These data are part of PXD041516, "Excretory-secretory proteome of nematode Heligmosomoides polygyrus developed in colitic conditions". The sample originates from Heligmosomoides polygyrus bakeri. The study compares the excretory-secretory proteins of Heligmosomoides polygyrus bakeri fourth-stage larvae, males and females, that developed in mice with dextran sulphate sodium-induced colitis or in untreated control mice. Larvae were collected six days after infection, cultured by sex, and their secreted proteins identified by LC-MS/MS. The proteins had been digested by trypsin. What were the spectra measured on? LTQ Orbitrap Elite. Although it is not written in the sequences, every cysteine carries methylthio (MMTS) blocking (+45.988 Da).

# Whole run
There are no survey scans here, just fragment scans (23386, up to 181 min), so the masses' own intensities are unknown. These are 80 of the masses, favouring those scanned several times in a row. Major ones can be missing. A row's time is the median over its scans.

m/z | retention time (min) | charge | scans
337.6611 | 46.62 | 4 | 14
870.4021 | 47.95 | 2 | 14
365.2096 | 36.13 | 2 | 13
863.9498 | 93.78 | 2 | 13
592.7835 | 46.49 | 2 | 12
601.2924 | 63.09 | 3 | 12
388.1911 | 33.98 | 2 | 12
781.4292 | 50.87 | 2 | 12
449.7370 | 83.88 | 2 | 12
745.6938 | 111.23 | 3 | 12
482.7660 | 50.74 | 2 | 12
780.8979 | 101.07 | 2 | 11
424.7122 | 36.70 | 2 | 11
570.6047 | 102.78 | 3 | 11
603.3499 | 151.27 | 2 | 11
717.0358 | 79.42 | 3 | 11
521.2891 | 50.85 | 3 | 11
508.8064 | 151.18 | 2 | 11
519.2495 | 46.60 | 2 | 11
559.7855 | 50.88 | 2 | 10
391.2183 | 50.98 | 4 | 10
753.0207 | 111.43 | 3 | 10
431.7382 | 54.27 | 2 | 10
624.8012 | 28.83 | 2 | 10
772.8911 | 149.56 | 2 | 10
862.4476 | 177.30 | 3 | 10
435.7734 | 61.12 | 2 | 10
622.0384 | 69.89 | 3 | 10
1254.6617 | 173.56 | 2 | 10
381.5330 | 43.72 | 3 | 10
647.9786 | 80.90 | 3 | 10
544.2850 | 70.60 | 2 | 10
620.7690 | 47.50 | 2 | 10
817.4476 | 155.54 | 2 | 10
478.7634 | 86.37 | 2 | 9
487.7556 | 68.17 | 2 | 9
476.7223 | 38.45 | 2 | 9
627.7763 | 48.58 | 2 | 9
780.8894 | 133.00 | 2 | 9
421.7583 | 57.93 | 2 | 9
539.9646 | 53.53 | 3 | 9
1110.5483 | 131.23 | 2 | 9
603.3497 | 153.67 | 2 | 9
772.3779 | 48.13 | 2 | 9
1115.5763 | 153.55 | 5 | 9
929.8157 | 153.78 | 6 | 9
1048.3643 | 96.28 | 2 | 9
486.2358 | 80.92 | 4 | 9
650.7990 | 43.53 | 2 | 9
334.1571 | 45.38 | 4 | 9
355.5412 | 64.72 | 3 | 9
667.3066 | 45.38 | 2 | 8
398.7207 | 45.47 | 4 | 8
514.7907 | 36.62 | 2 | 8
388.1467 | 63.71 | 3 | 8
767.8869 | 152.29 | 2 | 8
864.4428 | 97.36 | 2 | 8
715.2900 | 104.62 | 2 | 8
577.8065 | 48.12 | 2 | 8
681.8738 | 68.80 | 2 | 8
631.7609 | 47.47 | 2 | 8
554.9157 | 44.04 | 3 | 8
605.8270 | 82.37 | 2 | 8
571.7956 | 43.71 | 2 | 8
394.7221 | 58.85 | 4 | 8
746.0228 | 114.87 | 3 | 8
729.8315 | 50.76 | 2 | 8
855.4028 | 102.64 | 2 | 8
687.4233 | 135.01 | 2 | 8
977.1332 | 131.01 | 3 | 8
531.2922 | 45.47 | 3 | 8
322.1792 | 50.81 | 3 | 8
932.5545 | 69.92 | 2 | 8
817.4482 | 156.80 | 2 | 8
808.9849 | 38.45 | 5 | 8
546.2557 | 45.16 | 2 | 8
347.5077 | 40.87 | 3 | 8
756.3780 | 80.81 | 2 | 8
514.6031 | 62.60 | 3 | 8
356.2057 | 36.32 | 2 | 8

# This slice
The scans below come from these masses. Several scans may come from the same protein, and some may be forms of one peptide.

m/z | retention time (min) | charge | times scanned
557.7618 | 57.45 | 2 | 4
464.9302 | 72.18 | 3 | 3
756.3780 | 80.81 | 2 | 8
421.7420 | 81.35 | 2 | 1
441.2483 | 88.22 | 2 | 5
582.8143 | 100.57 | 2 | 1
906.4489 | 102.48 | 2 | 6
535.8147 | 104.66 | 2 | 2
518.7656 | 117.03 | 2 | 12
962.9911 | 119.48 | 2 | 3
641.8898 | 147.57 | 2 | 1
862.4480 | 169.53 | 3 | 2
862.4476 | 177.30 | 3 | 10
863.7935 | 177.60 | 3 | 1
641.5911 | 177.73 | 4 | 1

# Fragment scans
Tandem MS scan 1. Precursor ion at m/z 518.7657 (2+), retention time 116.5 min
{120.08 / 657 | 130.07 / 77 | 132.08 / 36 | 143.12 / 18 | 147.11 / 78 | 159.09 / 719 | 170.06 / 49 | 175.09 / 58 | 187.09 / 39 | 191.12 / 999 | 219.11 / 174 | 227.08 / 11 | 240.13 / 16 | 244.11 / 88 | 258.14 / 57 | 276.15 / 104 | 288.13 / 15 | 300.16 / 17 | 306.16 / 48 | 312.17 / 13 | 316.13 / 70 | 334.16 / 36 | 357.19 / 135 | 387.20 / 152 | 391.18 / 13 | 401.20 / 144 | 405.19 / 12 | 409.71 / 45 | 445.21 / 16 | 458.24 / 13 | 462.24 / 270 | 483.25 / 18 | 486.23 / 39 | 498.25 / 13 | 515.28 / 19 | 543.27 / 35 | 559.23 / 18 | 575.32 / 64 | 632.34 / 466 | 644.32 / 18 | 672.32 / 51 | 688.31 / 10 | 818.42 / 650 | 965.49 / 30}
Hits:
  AFWGIWEK - 0.99
Ion assignments:
120.08: immonium F
147.11: y1
159.09: immonium W
191.12: a2
219.11: b2
244.11: internal WG
258.14: y2-H2O
276.15: y2
288.13: internal WE-CO
306.16: internal FW-CO
316.13: internal WE
334.16: internal FW
357.19: internal WGI
391.18: internal FWG
401.20: y6-NH3^2+
405.19: b3
409.71: y6^2+
445.21: y3-NH3
462.24: y3
483.25: y7^2+
486.23: internal GIWE
543.27: internal WGIW
575.32: y4
632.34: y5
818.42: y6
965.49: y7

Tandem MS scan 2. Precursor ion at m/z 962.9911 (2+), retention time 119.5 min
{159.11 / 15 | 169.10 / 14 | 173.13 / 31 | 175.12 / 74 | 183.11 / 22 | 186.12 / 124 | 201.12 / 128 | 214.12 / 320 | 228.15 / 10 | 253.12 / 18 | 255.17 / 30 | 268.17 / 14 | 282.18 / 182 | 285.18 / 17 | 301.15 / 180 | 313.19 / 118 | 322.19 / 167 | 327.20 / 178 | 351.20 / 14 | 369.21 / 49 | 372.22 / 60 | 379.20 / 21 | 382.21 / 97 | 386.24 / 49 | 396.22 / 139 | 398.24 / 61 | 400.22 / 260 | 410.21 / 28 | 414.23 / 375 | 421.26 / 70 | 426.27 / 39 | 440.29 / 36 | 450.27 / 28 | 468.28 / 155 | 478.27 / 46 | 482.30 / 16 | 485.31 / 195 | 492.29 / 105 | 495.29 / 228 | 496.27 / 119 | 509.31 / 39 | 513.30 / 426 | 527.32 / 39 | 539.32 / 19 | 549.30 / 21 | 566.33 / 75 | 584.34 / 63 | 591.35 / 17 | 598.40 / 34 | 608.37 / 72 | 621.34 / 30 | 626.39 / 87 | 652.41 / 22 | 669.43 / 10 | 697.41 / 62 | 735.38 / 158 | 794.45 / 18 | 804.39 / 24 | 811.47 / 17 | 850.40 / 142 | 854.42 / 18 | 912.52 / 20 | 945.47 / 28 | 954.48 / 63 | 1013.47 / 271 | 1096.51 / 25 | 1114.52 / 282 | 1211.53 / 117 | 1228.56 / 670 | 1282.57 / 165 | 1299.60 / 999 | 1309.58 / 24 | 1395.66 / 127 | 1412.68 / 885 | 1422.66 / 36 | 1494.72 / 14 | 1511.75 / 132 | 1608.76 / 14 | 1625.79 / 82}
Hits:
  LSVNVLANTYDNEAVFR - 0.99
Ion assignments:
173.13: a2
175.12: y1
183.11: b2-H2O
186.12: internal VN-CO
201.12: b2
214.12: internal VN
282.18: b3-H2O
301.15: internal SVN
313.19: internal VNV
322.19: y2
327.20: internal NVL
386.24: a4
396.22: b4-H2O
400.22: internal SVNV
414.23: b4
421.26: y3
426.27: internal VNVL
485.31: a5
492.29: y4
495.29: b5-H2O
513.30: b5
608.37: b6-H2O
621.34: y5
626.39: b6
735.38: y6
794.45: b8-NH3
804.39: y14-H2O^2+
811.47: b8
850.40: y7
854.42: y15-NH3^2+
912.52: b9
954.48: prec-NH3^2+
1013.47: y8
1096.51: y9-H2O
1114.52: y9
1211.53: y10-NH3
1228.56: y10
1282.57: y11-NH3
1299.60: y11
1395.66: y12-NH3
1412.68: y12
1494.72: y13-NH3
1511.75: y13
1608.76: y14-NH3
1625.79: y14

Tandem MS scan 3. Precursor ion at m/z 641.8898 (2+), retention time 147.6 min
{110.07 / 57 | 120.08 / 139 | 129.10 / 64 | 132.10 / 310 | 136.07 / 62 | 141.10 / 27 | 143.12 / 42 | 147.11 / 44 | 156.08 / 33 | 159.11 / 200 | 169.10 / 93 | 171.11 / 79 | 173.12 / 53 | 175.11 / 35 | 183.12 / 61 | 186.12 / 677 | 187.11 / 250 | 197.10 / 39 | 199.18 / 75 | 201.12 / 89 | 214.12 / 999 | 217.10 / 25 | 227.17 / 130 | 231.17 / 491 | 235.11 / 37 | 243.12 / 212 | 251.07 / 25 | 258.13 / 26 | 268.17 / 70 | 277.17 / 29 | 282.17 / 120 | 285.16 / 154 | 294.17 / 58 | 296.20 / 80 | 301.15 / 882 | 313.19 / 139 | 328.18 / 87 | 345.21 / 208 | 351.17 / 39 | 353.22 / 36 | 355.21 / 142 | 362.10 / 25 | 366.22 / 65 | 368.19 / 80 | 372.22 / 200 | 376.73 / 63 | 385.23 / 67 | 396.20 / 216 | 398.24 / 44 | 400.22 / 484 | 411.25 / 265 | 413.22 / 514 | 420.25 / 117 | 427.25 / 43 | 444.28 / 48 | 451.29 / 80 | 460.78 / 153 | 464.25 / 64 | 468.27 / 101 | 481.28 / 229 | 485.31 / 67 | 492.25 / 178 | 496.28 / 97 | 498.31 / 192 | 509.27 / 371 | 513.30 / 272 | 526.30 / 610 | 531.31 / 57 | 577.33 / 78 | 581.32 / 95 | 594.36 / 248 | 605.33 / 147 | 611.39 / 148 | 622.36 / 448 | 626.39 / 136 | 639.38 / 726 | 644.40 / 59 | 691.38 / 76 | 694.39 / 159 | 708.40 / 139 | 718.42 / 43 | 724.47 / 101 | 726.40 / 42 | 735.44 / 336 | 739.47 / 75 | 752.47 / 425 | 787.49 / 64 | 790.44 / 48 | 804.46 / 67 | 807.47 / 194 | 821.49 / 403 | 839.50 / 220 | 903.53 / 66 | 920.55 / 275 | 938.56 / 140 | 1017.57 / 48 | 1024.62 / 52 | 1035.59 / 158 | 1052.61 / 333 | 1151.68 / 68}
Hits:
  LGNQLLLSVNVL - 0.99
Ion assignments:
132.10: y1
143.12: a2
171.11: b2
186.12: internal VN-CO
187.11: internal SV
201.12: internal LS
214.12: internal VN
231.17: y2
285.16: b3
301.15: internal SVN
313.19: internal VNV
345.21: y3
400.22: internal SVNV
413.22: b4
427.25: y4-NH3
444.28: y4
498.31: a5
509.27: b5-NH3
513.30: y5-H2O
526.30: b5
531.31: y5
611.39: a6
622.36: b6-NH3
626.39: y6-H2O
639.38: b6
644.40: y6
724.47: a7
735.44: b7-NH3
739.47: y7-H2O
752.47: b7
821.49: b8-H2O
839.50: b8
920.55: b9-H2O
938.56: b9
1024.62: a10
1035.59: b10-NH3
1052.61: b10
1151.68: b11

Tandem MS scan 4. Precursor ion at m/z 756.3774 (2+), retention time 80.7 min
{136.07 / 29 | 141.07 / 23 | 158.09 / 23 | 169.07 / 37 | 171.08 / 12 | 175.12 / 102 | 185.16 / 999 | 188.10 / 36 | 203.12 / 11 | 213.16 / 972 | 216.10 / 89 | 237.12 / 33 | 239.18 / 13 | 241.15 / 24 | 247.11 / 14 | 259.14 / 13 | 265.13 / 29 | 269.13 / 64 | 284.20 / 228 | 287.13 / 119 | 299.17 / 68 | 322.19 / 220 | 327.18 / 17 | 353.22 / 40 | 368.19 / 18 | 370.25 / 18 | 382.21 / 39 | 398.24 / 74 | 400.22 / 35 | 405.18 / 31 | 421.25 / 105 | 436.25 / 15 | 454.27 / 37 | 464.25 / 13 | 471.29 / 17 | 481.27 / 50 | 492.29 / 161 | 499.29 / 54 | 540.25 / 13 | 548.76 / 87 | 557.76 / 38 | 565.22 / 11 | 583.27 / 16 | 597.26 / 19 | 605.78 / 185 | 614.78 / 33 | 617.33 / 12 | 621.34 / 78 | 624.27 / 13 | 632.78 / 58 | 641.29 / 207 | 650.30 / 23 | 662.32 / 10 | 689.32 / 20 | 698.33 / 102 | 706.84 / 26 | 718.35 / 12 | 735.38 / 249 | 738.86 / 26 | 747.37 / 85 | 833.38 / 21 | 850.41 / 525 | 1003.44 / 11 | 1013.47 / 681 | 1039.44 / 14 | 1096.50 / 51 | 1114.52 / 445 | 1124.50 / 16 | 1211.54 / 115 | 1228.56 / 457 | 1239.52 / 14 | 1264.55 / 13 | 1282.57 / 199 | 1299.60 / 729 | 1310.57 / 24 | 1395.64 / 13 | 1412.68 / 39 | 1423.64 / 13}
Compared with scan 2, this peptide measures about 413.23 Da lighter. Recurring here: scan 2's y5, y6, y7, y8, y9, y10, y11 and y12. Shifted by that mass: that scan's b6 to 213.16 (b2 here), b8 to 398.24 (b4 here), b9 to 499.29 (b5 here).
Hits:
  VLANTYDNEAVFR - 0.99
Ion assignments:
136.07: immonium Y
175.12: y1
188.10: internal NT-CO
213.16: b2
216.10: internal NT
284.20: b3
287.13: internal ANT
299.17: internal LAN
322.19: y2
368.19: y6^2+
370.25: a4
398.24: b4
400.22: internal LANT
421.25: y3
471.29: a5
481.27: b5-H2O
492.29: y4
499.29: b5
548.76: y9-H2O^2+
557.76: y9^2+
605.78: y10-H2O^2+
614.78: y10^2+
621.34: y5
641.29: y11-H2O^2+
650.30: y11^2+
698.33: y12-NH3^2+
706.84: y12^2+
718.35: y6-NH3
735.38: y6
747.37: prec-H2O^2+
833.38: y7-NH3
850.41: y7
1003.44: b9-NH3
1013.47: y8
1096.50: y9-H2O
1114.52: y9
1211.54: y10-NH3
1228.56: y10
1282.57: y11-NH3
1299.60: y11
1412.68: y12

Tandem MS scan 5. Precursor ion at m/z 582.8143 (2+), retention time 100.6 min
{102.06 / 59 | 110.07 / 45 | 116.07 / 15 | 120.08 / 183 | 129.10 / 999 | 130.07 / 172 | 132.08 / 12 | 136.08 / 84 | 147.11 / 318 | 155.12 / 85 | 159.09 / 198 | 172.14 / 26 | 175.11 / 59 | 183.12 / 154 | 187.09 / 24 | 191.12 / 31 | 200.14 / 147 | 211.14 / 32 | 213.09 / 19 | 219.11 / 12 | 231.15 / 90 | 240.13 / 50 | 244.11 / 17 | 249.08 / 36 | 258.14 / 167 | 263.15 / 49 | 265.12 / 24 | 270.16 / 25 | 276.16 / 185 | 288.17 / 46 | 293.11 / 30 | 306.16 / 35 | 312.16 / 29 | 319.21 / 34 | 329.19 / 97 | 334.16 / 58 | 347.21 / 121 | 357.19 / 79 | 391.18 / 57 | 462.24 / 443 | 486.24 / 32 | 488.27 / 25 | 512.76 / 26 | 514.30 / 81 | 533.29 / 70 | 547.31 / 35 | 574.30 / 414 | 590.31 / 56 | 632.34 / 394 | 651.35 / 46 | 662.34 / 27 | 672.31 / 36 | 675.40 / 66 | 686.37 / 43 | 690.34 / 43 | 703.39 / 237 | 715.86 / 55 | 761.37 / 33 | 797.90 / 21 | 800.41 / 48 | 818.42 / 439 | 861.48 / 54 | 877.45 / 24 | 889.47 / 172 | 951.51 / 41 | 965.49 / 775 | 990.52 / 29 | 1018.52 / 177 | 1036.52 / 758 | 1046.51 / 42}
Compared with scan 1, this peptide measures about 128.10 Da heavier. Shared peaks include scan 1's y1, y2, y3, y5, y6 and y7. Moved by the same mass: scan 1's b2 to 347.21 (b3 here), b3 to 533.29 (b4 here).
Hits:
  KAFWGIWEK - 0.99
Ion assignments:
102.06: immonium E
120.08: immonium F
129.10: y1-H2O
147.11: y1
159.09: immonium W
172.14: a2
191.12: internal AF-CO
200.14: b2
219.11: internal AF
244.11: internal WG
258.14: y2-H2O
276.16: y2
306.16: internal FW-CO
319.21: a3
329.19: b3-H2O
334.16: internal FW
347.21: b3
357.19: internal WGI
391.18: internal FWG
462.24: y3
486.24: internal GIWE
533.29: b4
574.30: prec-NH3^2+
590.31: b5
632.34: y5
675.40: a6
686.37: b6-NH3
703.39: b6
800.41: y6-H2O
818.42: y6
861.48: a7
889.47: b7
965.49: y7
990.52: a8
1018.52: b8
1036.52: y8

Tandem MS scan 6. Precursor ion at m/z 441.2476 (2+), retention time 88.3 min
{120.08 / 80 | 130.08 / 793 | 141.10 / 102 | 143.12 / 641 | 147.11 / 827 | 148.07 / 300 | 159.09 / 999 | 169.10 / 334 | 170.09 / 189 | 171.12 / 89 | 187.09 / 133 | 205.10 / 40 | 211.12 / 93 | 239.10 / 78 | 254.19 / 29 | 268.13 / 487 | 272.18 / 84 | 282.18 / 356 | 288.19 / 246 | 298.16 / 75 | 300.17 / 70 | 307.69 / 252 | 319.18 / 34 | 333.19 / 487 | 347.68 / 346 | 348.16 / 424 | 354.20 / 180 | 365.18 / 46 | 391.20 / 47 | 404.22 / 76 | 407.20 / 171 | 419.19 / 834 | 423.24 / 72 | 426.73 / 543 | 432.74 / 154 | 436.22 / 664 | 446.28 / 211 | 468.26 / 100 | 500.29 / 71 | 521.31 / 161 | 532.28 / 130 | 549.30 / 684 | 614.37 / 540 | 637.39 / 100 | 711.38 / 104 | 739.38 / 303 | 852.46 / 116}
Hits:
  GLD[Dehydrated]PALWK - 0.90
Ion assignments:
141.10: internal PA-CO
143.12: a2
147.11: y1
159.09: immonium W
169.10: internal PA
268.13: b3
272.18: internal LW-CO
282.18: internal PAL
300.17: internal LW
307.69: y5^2+
333.19: y2
347.68: y6-NH3^2+
365.18: b4
404.22: y7-NH3^2+
432.74: prec-NH3^2+
436.22: b5
446.28: y3
468.26: internal PALW
500.29: y4-NH3
521.31: a6
549.30: b6
614.37: y5
711.38: y6

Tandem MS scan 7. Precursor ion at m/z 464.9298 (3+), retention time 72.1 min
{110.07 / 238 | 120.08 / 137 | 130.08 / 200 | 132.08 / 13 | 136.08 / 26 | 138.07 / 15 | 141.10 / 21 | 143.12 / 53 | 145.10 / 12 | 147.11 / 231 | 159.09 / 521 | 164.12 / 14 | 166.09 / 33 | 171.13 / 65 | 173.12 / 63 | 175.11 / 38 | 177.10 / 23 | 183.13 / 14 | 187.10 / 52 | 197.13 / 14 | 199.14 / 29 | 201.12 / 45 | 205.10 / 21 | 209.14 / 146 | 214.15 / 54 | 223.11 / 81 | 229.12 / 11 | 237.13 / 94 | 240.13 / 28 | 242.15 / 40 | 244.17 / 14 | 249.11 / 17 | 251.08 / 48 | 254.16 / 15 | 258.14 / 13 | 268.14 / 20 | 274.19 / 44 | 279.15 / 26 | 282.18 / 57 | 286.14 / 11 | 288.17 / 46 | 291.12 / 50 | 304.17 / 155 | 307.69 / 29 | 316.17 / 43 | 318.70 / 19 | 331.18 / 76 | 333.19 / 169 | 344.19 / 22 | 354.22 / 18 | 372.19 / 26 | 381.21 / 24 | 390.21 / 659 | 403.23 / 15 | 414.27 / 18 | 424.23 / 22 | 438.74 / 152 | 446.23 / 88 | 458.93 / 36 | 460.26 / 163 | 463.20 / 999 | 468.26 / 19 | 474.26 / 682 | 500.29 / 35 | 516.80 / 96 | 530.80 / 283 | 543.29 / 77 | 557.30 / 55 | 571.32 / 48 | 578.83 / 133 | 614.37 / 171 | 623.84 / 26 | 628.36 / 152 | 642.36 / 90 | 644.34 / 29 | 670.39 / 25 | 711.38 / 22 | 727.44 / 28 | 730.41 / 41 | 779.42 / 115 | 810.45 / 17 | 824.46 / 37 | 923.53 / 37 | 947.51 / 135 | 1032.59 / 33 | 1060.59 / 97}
Compared with scan 6, the neutral mass is about 511.29 Da heavier. Recurring here: scan 6's y1, y2, y5 and y5^2+. Moved by the same mass: scan 6's b3 to 779.42 (b7 here), b5 to 947.51 (b9 here), b6 to 1060.59 (b10 here).
Hits:
  HVTRGLDPALWK - 0.99
Ion assignments:
110.07: immonium H
147.11: y1
159.09: immonium W
209.14: a2
229.12: internal LD
286.14: internal GLD
307.69: y5^2+
316.17: y2-NH3
333.19: y2
381.21: b7-H2O^2+
390.21: b7^2+
438.74: b8^2+
458.93: prec-H2O^3+
468.26: internal PALW
474.26: b9^2+
500.29: y4-NH3
530.80: b10^2+
578.83: y10^2+
614.37: y5
623.84: b11^2+
628.36: y11^2+
711.38: y6-H2O
779.42: b7
824.46: y7-H2O
947.51: b9
1032.59: a10
1060.59: b10

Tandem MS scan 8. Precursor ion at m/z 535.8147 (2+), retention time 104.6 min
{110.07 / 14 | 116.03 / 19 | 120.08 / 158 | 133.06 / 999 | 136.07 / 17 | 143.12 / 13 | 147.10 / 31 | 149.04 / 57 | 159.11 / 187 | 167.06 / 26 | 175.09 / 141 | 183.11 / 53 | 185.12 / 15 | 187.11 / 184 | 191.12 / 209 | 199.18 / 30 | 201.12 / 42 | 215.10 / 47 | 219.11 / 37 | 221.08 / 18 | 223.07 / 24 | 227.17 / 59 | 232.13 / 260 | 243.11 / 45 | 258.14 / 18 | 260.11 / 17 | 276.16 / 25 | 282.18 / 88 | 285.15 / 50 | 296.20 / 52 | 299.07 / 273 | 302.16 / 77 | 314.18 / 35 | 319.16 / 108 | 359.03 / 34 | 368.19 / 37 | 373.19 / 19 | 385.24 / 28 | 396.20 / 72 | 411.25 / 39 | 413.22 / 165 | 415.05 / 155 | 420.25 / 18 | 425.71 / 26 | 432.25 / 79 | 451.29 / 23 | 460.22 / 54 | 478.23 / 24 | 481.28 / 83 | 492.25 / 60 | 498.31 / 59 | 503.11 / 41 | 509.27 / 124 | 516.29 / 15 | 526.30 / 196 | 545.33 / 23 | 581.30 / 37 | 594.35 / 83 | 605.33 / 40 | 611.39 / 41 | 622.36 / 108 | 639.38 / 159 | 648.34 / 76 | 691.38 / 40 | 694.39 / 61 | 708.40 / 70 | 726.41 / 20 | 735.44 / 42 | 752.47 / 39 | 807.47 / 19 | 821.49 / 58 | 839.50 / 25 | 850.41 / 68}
Relative to scan 3, the neutral mass is about 212.15 Da lighter. Recurring here: that scan's b3, b4, b5, b6, b7 and b8. Shifted by that mass: that scan's y3 to 133.06 (y1 here), y4 to 232.13 (y2 here), y5 to 319.16 (y3 here), y6 to 432.25 (y4 here).
Hits:
  LGNQLLLSVN - 0.99
Ion assignments:
116.03: y1-NH3
133.06: y1
143.12: a2
183.11: internal LS-H2O
187.11: internal SV
201.12: internal LS
215.10: y2-NH3
232.13: y2
285.15: b3
319.16: y3
413.22: b4
432.25: y4
498.31: a5
509.27: b5-NH3
526.30: b5
545.33: y5
611.39: a6
622.36: b6-NH3
639.38: b6
735.44: b7-NH3
752.47: b7
821.49: b8-H2O
839.50: b8

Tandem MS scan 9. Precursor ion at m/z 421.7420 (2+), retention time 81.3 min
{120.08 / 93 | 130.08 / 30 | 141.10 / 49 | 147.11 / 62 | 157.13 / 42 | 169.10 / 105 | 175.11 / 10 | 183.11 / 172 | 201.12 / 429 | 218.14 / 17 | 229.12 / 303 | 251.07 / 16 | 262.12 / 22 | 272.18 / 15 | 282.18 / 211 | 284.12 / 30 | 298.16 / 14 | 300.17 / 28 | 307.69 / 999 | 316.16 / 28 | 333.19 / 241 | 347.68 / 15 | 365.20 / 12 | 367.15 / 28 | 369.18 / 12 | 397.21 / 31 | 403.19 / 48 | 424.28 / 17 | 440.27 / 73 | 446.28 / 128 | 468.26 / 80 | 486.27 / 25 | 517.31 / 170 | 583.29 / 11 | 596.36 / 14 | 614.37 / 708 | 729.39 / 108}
Against scan 7, this peptide measures about 550.30 Da lighter. Shared peaks include scan 7's y1, y2, y5 and y5^2+. Shifted by that mass: scan 7's b7 to 229.12 (b2 here), b9 to 397.21 (b4 here).
Hits:
  LDPALWK - 0.99
Ion assignments:
141.10: internal PA-CO
147.11: y1
169.10: internal PA
201.12: a2
229.12: b2
272.18: internal LW-CO
282.18: internal PAL
300.17: internal LW
307.69: y5^2+
316.16: y2-NH3
333.19: y2
365.20: y6^2+
397.21: b4
446.28: y3
468.26: internal PALW
517.31: y4
614.37: y5
729.39: y6

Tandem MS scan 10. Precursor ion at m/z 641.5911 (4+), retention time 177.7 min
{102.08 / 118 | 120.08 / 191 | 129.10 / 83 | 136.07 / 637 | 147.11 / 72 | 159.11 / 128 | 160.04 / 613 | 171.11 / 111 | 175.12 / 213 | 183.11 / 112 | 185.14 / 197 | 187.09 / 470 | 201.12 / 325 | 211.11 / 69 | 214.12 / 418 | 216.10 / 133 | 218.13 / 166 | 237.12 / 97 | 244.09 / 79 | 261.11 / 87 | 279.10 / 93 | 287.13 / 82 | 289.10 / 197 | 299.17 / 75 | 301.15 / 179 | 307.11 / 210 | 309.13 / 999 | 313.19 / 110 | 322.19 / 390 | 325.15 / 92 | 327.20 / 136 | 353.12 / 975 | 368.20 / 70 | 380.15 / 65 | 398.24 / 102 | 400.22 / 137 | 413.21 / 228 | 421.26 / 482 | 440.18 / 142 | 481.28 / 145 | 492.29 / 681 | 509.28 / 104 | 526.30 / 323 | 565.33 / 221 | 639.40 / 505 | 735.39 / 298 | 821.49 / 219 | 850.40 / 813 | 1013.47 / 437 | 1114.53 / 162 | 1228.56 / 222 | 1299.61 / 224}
Against scan 2, the neutral mass is about 638.37 Da heavier. Shared peaks include that scan's y3, y4, y6, y7, y8, y9, y10 and y11.
Hits:
  LGNQLLLSVNVLANTYDNEAVFR - 0.99
Ion assignments:
120.08: immonium F
136.07: immonium Y
171.11: b2
175.12: y1
183.11: internal LS-H2O
201.12: internal LS
214.12: internal VN
216.10: internal NT
244.09: internal NE
279.10: internal YD
287.13: internal ANT
299.17: internal LAN
301.15: internal SVN
313.19: internal VNV
322.19: y2
327.20: internal NVL
368.20: y6^2+
380.15: internal TYD
398.24: internal NVLA
400.22: internal SVNV
413.21: b4
421.26: y3
492.29: y4
509.28: b5-NH3
526.30: b5
735.39: y6
821.49: b8-H2O
850.40: y7
1013.47: y8
1114.53: y9
1228.56: y10
1299.61: y11

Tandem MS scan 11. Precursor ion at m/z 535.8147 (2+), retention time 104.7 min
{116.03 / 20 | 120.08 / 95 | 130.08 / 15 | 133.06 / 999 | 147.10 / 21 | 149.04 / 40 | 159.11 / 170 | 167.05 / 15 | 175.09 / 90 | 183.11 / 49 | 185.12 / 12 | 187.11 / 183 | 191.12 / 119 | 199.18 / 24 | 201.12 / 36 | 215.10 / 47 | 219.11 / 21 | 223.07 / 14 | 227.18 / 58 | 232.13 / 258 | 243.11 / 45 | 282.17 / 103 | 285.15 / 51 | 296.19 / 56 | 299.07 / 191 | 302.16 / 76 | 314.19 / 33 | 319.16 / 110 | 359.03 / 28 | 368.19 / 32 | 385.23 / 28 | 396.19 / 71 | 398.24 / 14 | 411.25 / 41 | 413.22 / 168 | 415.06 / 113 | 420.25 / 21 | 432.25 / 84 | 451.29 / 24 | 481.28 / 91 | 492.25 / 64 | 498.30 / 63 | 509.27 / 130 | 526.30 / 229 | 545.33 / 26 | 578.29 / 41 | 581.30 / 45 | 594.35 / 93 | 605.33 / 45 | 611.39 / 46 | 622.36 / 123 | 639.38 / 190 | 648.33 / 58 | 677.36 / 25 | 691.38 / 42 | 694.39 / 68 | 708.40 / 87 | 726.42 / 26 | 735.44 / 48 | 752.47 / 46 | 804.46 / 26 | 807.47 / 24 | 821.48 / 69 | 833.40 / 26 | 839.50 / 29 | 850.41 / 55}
The same precursor as scan 8 and at about the same time. Recurring here: scan 8's b6, b7, b8, y1, y2, y3, y4 and y5.
Hits:
  LGNQLLLSVN - 0.99
Ion assignments:
116.03: y1-NH3
133.06: y1
183.11: internal LS-H2O
187.11: internal SV
199.18: internal LL-CO
201.12: internal LS
215.10: y2-NH3
227.18: internal LL
232.13: y2
285.15: b3
319.16: y3
413.22: b4
432.25: y4
498.30: a5
509.27: b5-NH3
526.30: b5
545.33: y5
611.39: a6
622.36: b6-NH3
639.38: b6
735.44: b7-NH3
752.47: b7
821.48: b8-H2O
839.50: b8

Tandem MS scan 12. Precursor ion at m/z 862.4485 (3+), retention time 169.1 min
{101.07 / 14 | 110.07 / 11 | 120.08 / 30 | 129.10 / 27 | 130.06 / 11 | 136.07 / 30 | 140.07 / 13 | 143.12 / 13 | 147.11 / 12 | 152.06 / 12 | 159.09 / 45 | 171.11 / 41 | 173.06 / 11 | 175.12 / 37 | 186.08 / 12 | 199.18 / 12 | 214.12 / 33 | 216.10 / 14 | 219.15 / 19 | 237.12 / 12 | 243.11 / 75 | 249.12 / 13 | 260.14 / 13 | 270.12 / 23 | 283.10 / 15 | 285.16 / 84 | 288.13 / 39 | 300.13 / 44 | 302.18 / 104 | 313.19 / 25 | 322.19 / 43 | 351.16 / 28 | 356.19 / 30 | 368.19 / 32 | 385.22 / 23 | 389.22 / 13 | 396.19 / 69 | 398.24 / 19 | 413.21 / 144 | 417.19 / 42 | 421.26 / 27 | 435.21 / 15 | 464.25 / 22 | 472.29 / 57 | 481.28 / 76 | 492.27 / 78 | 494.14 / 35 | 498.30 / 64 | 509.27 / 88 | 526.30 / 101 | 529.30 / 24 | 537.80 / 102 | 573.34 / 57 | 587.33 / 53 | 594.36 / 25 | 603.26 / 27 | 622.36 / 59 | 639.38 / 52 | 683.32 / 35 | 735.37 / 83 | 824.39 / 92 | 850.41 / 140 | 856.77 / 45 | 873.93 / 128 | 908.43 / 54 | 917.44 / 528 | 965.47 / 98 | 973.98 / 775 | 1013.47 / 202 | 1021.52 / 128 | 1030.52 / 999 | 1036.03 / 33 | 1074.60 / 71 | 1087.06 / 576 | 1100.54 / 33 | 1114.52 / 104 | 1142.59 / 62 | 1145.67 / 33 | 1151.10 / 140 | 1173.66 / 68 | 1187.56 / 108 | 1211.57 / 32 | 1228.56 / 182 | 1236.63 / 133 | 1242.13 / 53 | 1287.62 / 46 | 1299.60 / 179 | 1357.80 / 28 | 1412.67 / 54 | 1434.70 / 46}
Hits: no reliable match

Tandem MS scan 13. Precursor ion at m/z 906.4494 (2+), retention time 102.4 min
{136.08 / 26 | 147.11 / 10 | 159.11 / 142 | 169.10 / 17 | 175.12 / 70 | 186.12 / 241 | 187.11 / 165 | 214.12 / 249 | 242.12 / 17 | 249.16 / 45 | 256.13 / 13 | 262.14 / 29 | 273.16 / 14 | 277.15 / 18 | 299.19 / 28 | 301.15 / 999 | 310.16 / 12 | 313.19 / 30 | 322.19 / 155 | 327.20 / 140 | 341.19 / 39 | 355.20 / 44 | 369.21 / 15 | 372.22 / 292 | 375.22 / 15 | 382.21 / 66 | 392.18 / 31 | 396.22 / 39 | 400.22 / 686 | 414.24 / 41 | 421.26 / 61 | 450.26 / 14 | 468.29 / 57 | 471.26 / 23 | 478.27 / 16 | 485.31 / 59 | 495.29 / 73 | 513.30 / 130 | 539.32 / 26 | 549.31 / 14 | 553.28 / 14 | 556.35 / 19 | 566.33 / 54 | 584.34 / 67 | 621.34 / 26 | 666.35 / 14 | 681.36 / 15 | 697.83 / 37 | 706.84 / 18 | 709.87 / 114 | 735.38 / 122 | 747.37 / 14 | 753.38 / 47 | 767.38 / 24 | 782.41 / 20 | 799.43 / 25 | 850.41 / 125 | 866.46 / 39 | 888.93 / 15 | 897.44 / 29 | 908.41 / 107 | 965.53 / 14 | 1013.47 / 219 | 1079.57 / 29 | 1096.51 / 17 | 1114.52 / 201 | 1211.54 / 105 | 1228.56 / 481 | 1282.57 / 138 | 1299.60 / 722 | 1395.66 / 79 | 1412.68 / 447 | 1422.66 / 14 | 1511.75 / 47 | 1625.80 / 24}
Relative to scan 2, the neutral mass is about 113.08 Da lighter. Shared peaks include that scan's y7, y8, y9, y10, y11, y12, y13 and y14. Moved by the same mass: that scan's b4 to 301.15 (b3 here), b5 to 400.22 (b4 here), b6 to 513.30 (b5 here), b9 to 799.43 (b8 here).
Hits:
  SVNVLANTYDNEAVFR - 0.99
Ion assignments:
136.08: immonium Y
159.11: a2
169.10: b2-H2O
175.12: y1
186.12: internal VN-CO
187.11: b2
214.12: internal VN
273.16: a3
301.15: b3
313.19: internal VNV
322.19: y2
372.22: a4
382.21: b4-H2O
400.22: b4
421.26: y3
485.31: a5
495.29: b5-H2O
513.30: b5
556.35: a6
566.33: b6-H2O
584.34: b6
621.34: y5
681.36: b7-NH3
706.84: y12^2+
735.38: y6
747.37: y13-H2O^2+
782.41: b8-NH3
799.43: b8
850.41: y7
897.44: prec-H2O^2+
1013.47: y8
1096.51: y9-H2O
1114.52: y9
1211.54: y10-NH3
1228.56: y10
1282.57: y11-NH3
1299.60: y11
1395.66: y12-NH3
1412.68: y12
1511.75: y13
1625.80: y14

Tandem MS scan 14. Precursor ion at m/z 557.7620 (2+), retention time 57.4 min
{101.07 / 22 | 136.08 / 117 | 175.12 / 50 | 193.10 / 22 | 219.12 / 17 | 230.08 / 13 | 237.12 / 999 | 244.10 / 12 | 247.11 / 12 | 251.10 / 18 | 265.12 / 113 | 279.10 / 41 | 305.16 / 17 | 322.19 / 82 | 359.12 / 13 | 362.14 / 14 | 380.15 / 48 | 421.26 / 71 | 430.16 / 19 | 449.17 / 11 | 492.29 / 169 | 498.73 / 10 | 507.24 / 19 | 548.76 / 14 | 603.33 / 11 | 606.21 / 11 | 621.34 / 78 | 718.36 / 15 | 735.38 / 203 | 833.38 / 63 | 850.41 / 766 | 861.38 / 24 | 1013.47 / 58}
Relative to scan 4, the neutral mass is about 397.23 Da lighter. Shared peaks include that scan's y1, y2, y3, y4, y5, y6, y7 and y8.
Hits:
  TYDNEAVFR - 0.99
Ion assignments:
136.08: immonium Y
175.12: y1
230.08: internal DN
237.12: a2
251.10: internal YD-CO
265.12: b2
279.10: internal YD
305.16: y2-NH3
322.19: y2
359.12: internal DNE
362.14: b3-H2O
380.15: b3
421.26: y3
430.16: internal DNEA
492.29: y4
498.73: y8-NH3^2+
507.24: y8^2+
548.76: prec-H2O^2+
603.33: y5-H2O
606.21: b5-NH3
621.34: y5
718.36: y6-NH3
735.38: y6
833.38: y7-NH3
850.41: y7
1013.47: y8

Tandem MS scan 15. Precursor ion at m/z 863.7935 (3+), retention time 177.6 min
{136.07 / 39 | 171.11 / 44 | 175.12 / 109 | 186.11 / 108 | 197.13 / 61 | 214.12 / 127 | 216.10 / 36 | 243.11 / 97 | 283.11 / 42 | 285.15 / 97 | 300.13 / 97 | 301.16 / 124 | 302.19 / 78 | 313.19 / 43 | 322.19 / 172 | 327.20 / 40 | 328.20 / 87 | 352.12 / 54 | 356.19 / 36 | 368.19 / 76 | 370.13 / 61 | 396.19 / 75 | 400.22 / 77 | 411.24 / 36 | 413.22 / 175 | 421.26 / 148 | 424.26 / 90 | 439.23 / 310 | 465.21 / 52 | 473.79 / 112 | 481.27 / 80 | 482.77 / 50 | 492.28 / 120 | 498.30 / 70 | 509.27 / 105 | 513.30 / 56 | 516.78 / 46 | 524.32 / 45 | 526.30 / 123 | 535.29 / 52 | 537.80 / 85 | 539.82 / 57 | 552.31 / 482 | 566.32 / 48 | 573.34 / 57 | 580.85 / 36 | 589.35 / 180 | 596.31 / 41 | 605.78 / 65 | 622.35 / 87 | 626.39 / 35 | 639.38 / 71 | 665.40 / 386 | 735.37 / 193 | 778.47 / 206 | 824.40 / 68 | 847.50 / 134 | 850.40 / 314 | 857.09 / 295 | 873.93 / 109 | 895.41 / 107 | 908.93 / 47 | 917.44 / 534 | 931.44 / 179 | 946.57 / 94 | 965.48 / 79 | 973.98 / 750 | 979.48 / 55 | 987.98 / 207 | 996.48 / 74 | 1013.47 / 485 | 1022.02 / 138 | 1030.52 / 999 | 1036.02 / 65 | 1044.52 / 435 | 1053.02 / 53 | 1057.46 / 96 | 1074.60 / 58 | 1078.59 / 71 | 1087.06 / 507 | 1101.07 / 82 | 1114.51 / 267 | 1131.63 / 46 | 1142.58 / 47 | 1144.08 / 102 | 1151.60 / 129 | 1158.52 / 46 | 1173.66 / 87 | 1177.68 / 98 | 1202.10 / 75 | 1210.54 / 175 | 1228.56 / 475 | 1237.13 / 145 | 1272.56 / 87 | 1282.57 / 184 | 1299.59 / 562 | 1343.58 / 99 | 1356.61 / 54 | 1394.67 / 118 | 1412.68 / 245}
Hits: unknown

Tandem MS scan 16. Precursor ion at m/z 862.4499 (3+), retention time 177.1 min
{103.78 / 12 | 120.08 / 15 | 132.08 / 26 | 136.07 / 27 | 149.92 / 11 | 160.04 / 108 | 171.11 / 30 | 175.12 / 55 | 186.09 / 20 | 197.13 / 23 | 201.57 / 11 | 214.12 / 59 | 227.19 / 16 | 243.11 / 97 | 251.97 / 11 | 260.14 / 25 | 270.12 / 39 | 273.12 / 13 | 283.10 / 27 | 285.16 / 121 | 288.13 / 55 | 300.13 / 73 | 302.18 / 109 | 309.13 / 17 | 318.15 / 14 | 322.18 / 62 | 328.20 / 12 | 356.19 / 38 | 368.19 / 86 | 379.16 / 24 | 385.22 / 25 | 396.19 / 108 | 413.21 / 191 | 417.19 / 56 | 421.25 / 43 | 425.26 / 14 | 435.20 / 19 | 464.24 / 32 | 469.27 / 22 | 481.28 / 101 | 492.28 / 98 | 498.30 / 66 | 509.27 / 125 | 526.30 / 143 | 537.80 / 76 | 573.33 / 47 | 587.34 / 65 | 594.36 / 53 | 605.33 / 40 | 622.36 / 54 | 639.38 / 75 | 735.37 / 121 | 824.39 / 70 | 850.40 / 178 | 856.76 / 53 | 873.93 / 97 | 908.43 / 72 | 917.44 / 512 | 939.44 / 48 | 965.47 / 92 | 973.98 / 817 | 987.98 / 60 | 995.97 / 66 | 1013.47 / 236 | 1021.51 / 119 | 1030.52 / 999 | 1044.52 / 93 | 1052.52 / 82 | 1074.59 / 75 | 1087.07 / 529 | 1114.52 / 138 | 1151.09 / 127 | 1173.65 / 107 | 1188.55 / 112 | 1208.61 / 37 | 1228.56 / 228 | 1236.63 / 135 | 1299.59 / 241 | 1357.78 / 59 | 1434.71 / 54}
Hits: unidentified

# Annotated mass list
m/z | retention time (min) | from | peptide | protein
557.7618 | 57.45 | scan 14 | TYDNEAVFR | GLOBIN domain-containing protein (A0A183FNA3)
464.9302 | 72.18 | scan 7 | HVTRGLDPALWK | GLOBIN domain-containing protein (A0A183FNA3)
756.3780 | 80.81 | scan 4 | VLANTYDNEAVFR | GLOBIN domain-containing protein (A0A183FNA3)
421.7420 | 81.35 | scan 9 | LDPALWK | GLOBIN domain-containing protein (A0A183FNA3)
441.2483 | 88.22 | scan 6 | GLD[Dehydrated]PALWK | GLOBIN domain-containing protein (A0A183FNA3)
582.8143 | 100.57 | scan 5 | KAFWGIWEK | GLOBIN domain-containing protein (A0A183FNA3)
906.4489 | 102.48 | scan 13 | SVNVLANTYDNEAVFR | GLOBIN domain-containing protein (A0A183FNA3)
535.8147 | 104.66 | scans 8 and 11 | LGNQLLLSVN | GLOBIN domain-containing protein (A0A183FNA3)
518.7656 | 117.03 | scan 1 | AFWGIWEK | GLOBIN domain-containing protein (A0A183FNA3)
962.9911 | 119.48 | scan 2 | LSVNVLANTYDNEAVFR | GLOBIN domain-containing protein (A0A183FNA3)
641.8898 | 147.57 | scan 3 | LGNQLLLSVNVL | GLOBIN domain-containing protein (A0A183FNA3)
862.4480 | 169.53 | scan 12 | no label | -
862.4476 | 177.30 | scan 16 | no label | -
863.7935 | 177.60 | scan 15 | no label | -
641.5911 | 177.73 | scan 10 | LGNQLLLSVNVLANTYDNEAVFR | GLOBIN domain-containing protein (A0A183FNA3)

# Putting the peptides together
- Scans 1, 2, 3, 4, 5, 6, 7, 8, 9, 10, 11, 13 and 14: 12 peptides of GLOBIN domain-containing protein (HPBE_LOCUS8958, A0A183FNA3). These scans cover residues 85-107 and 117-136 of its 176 residues.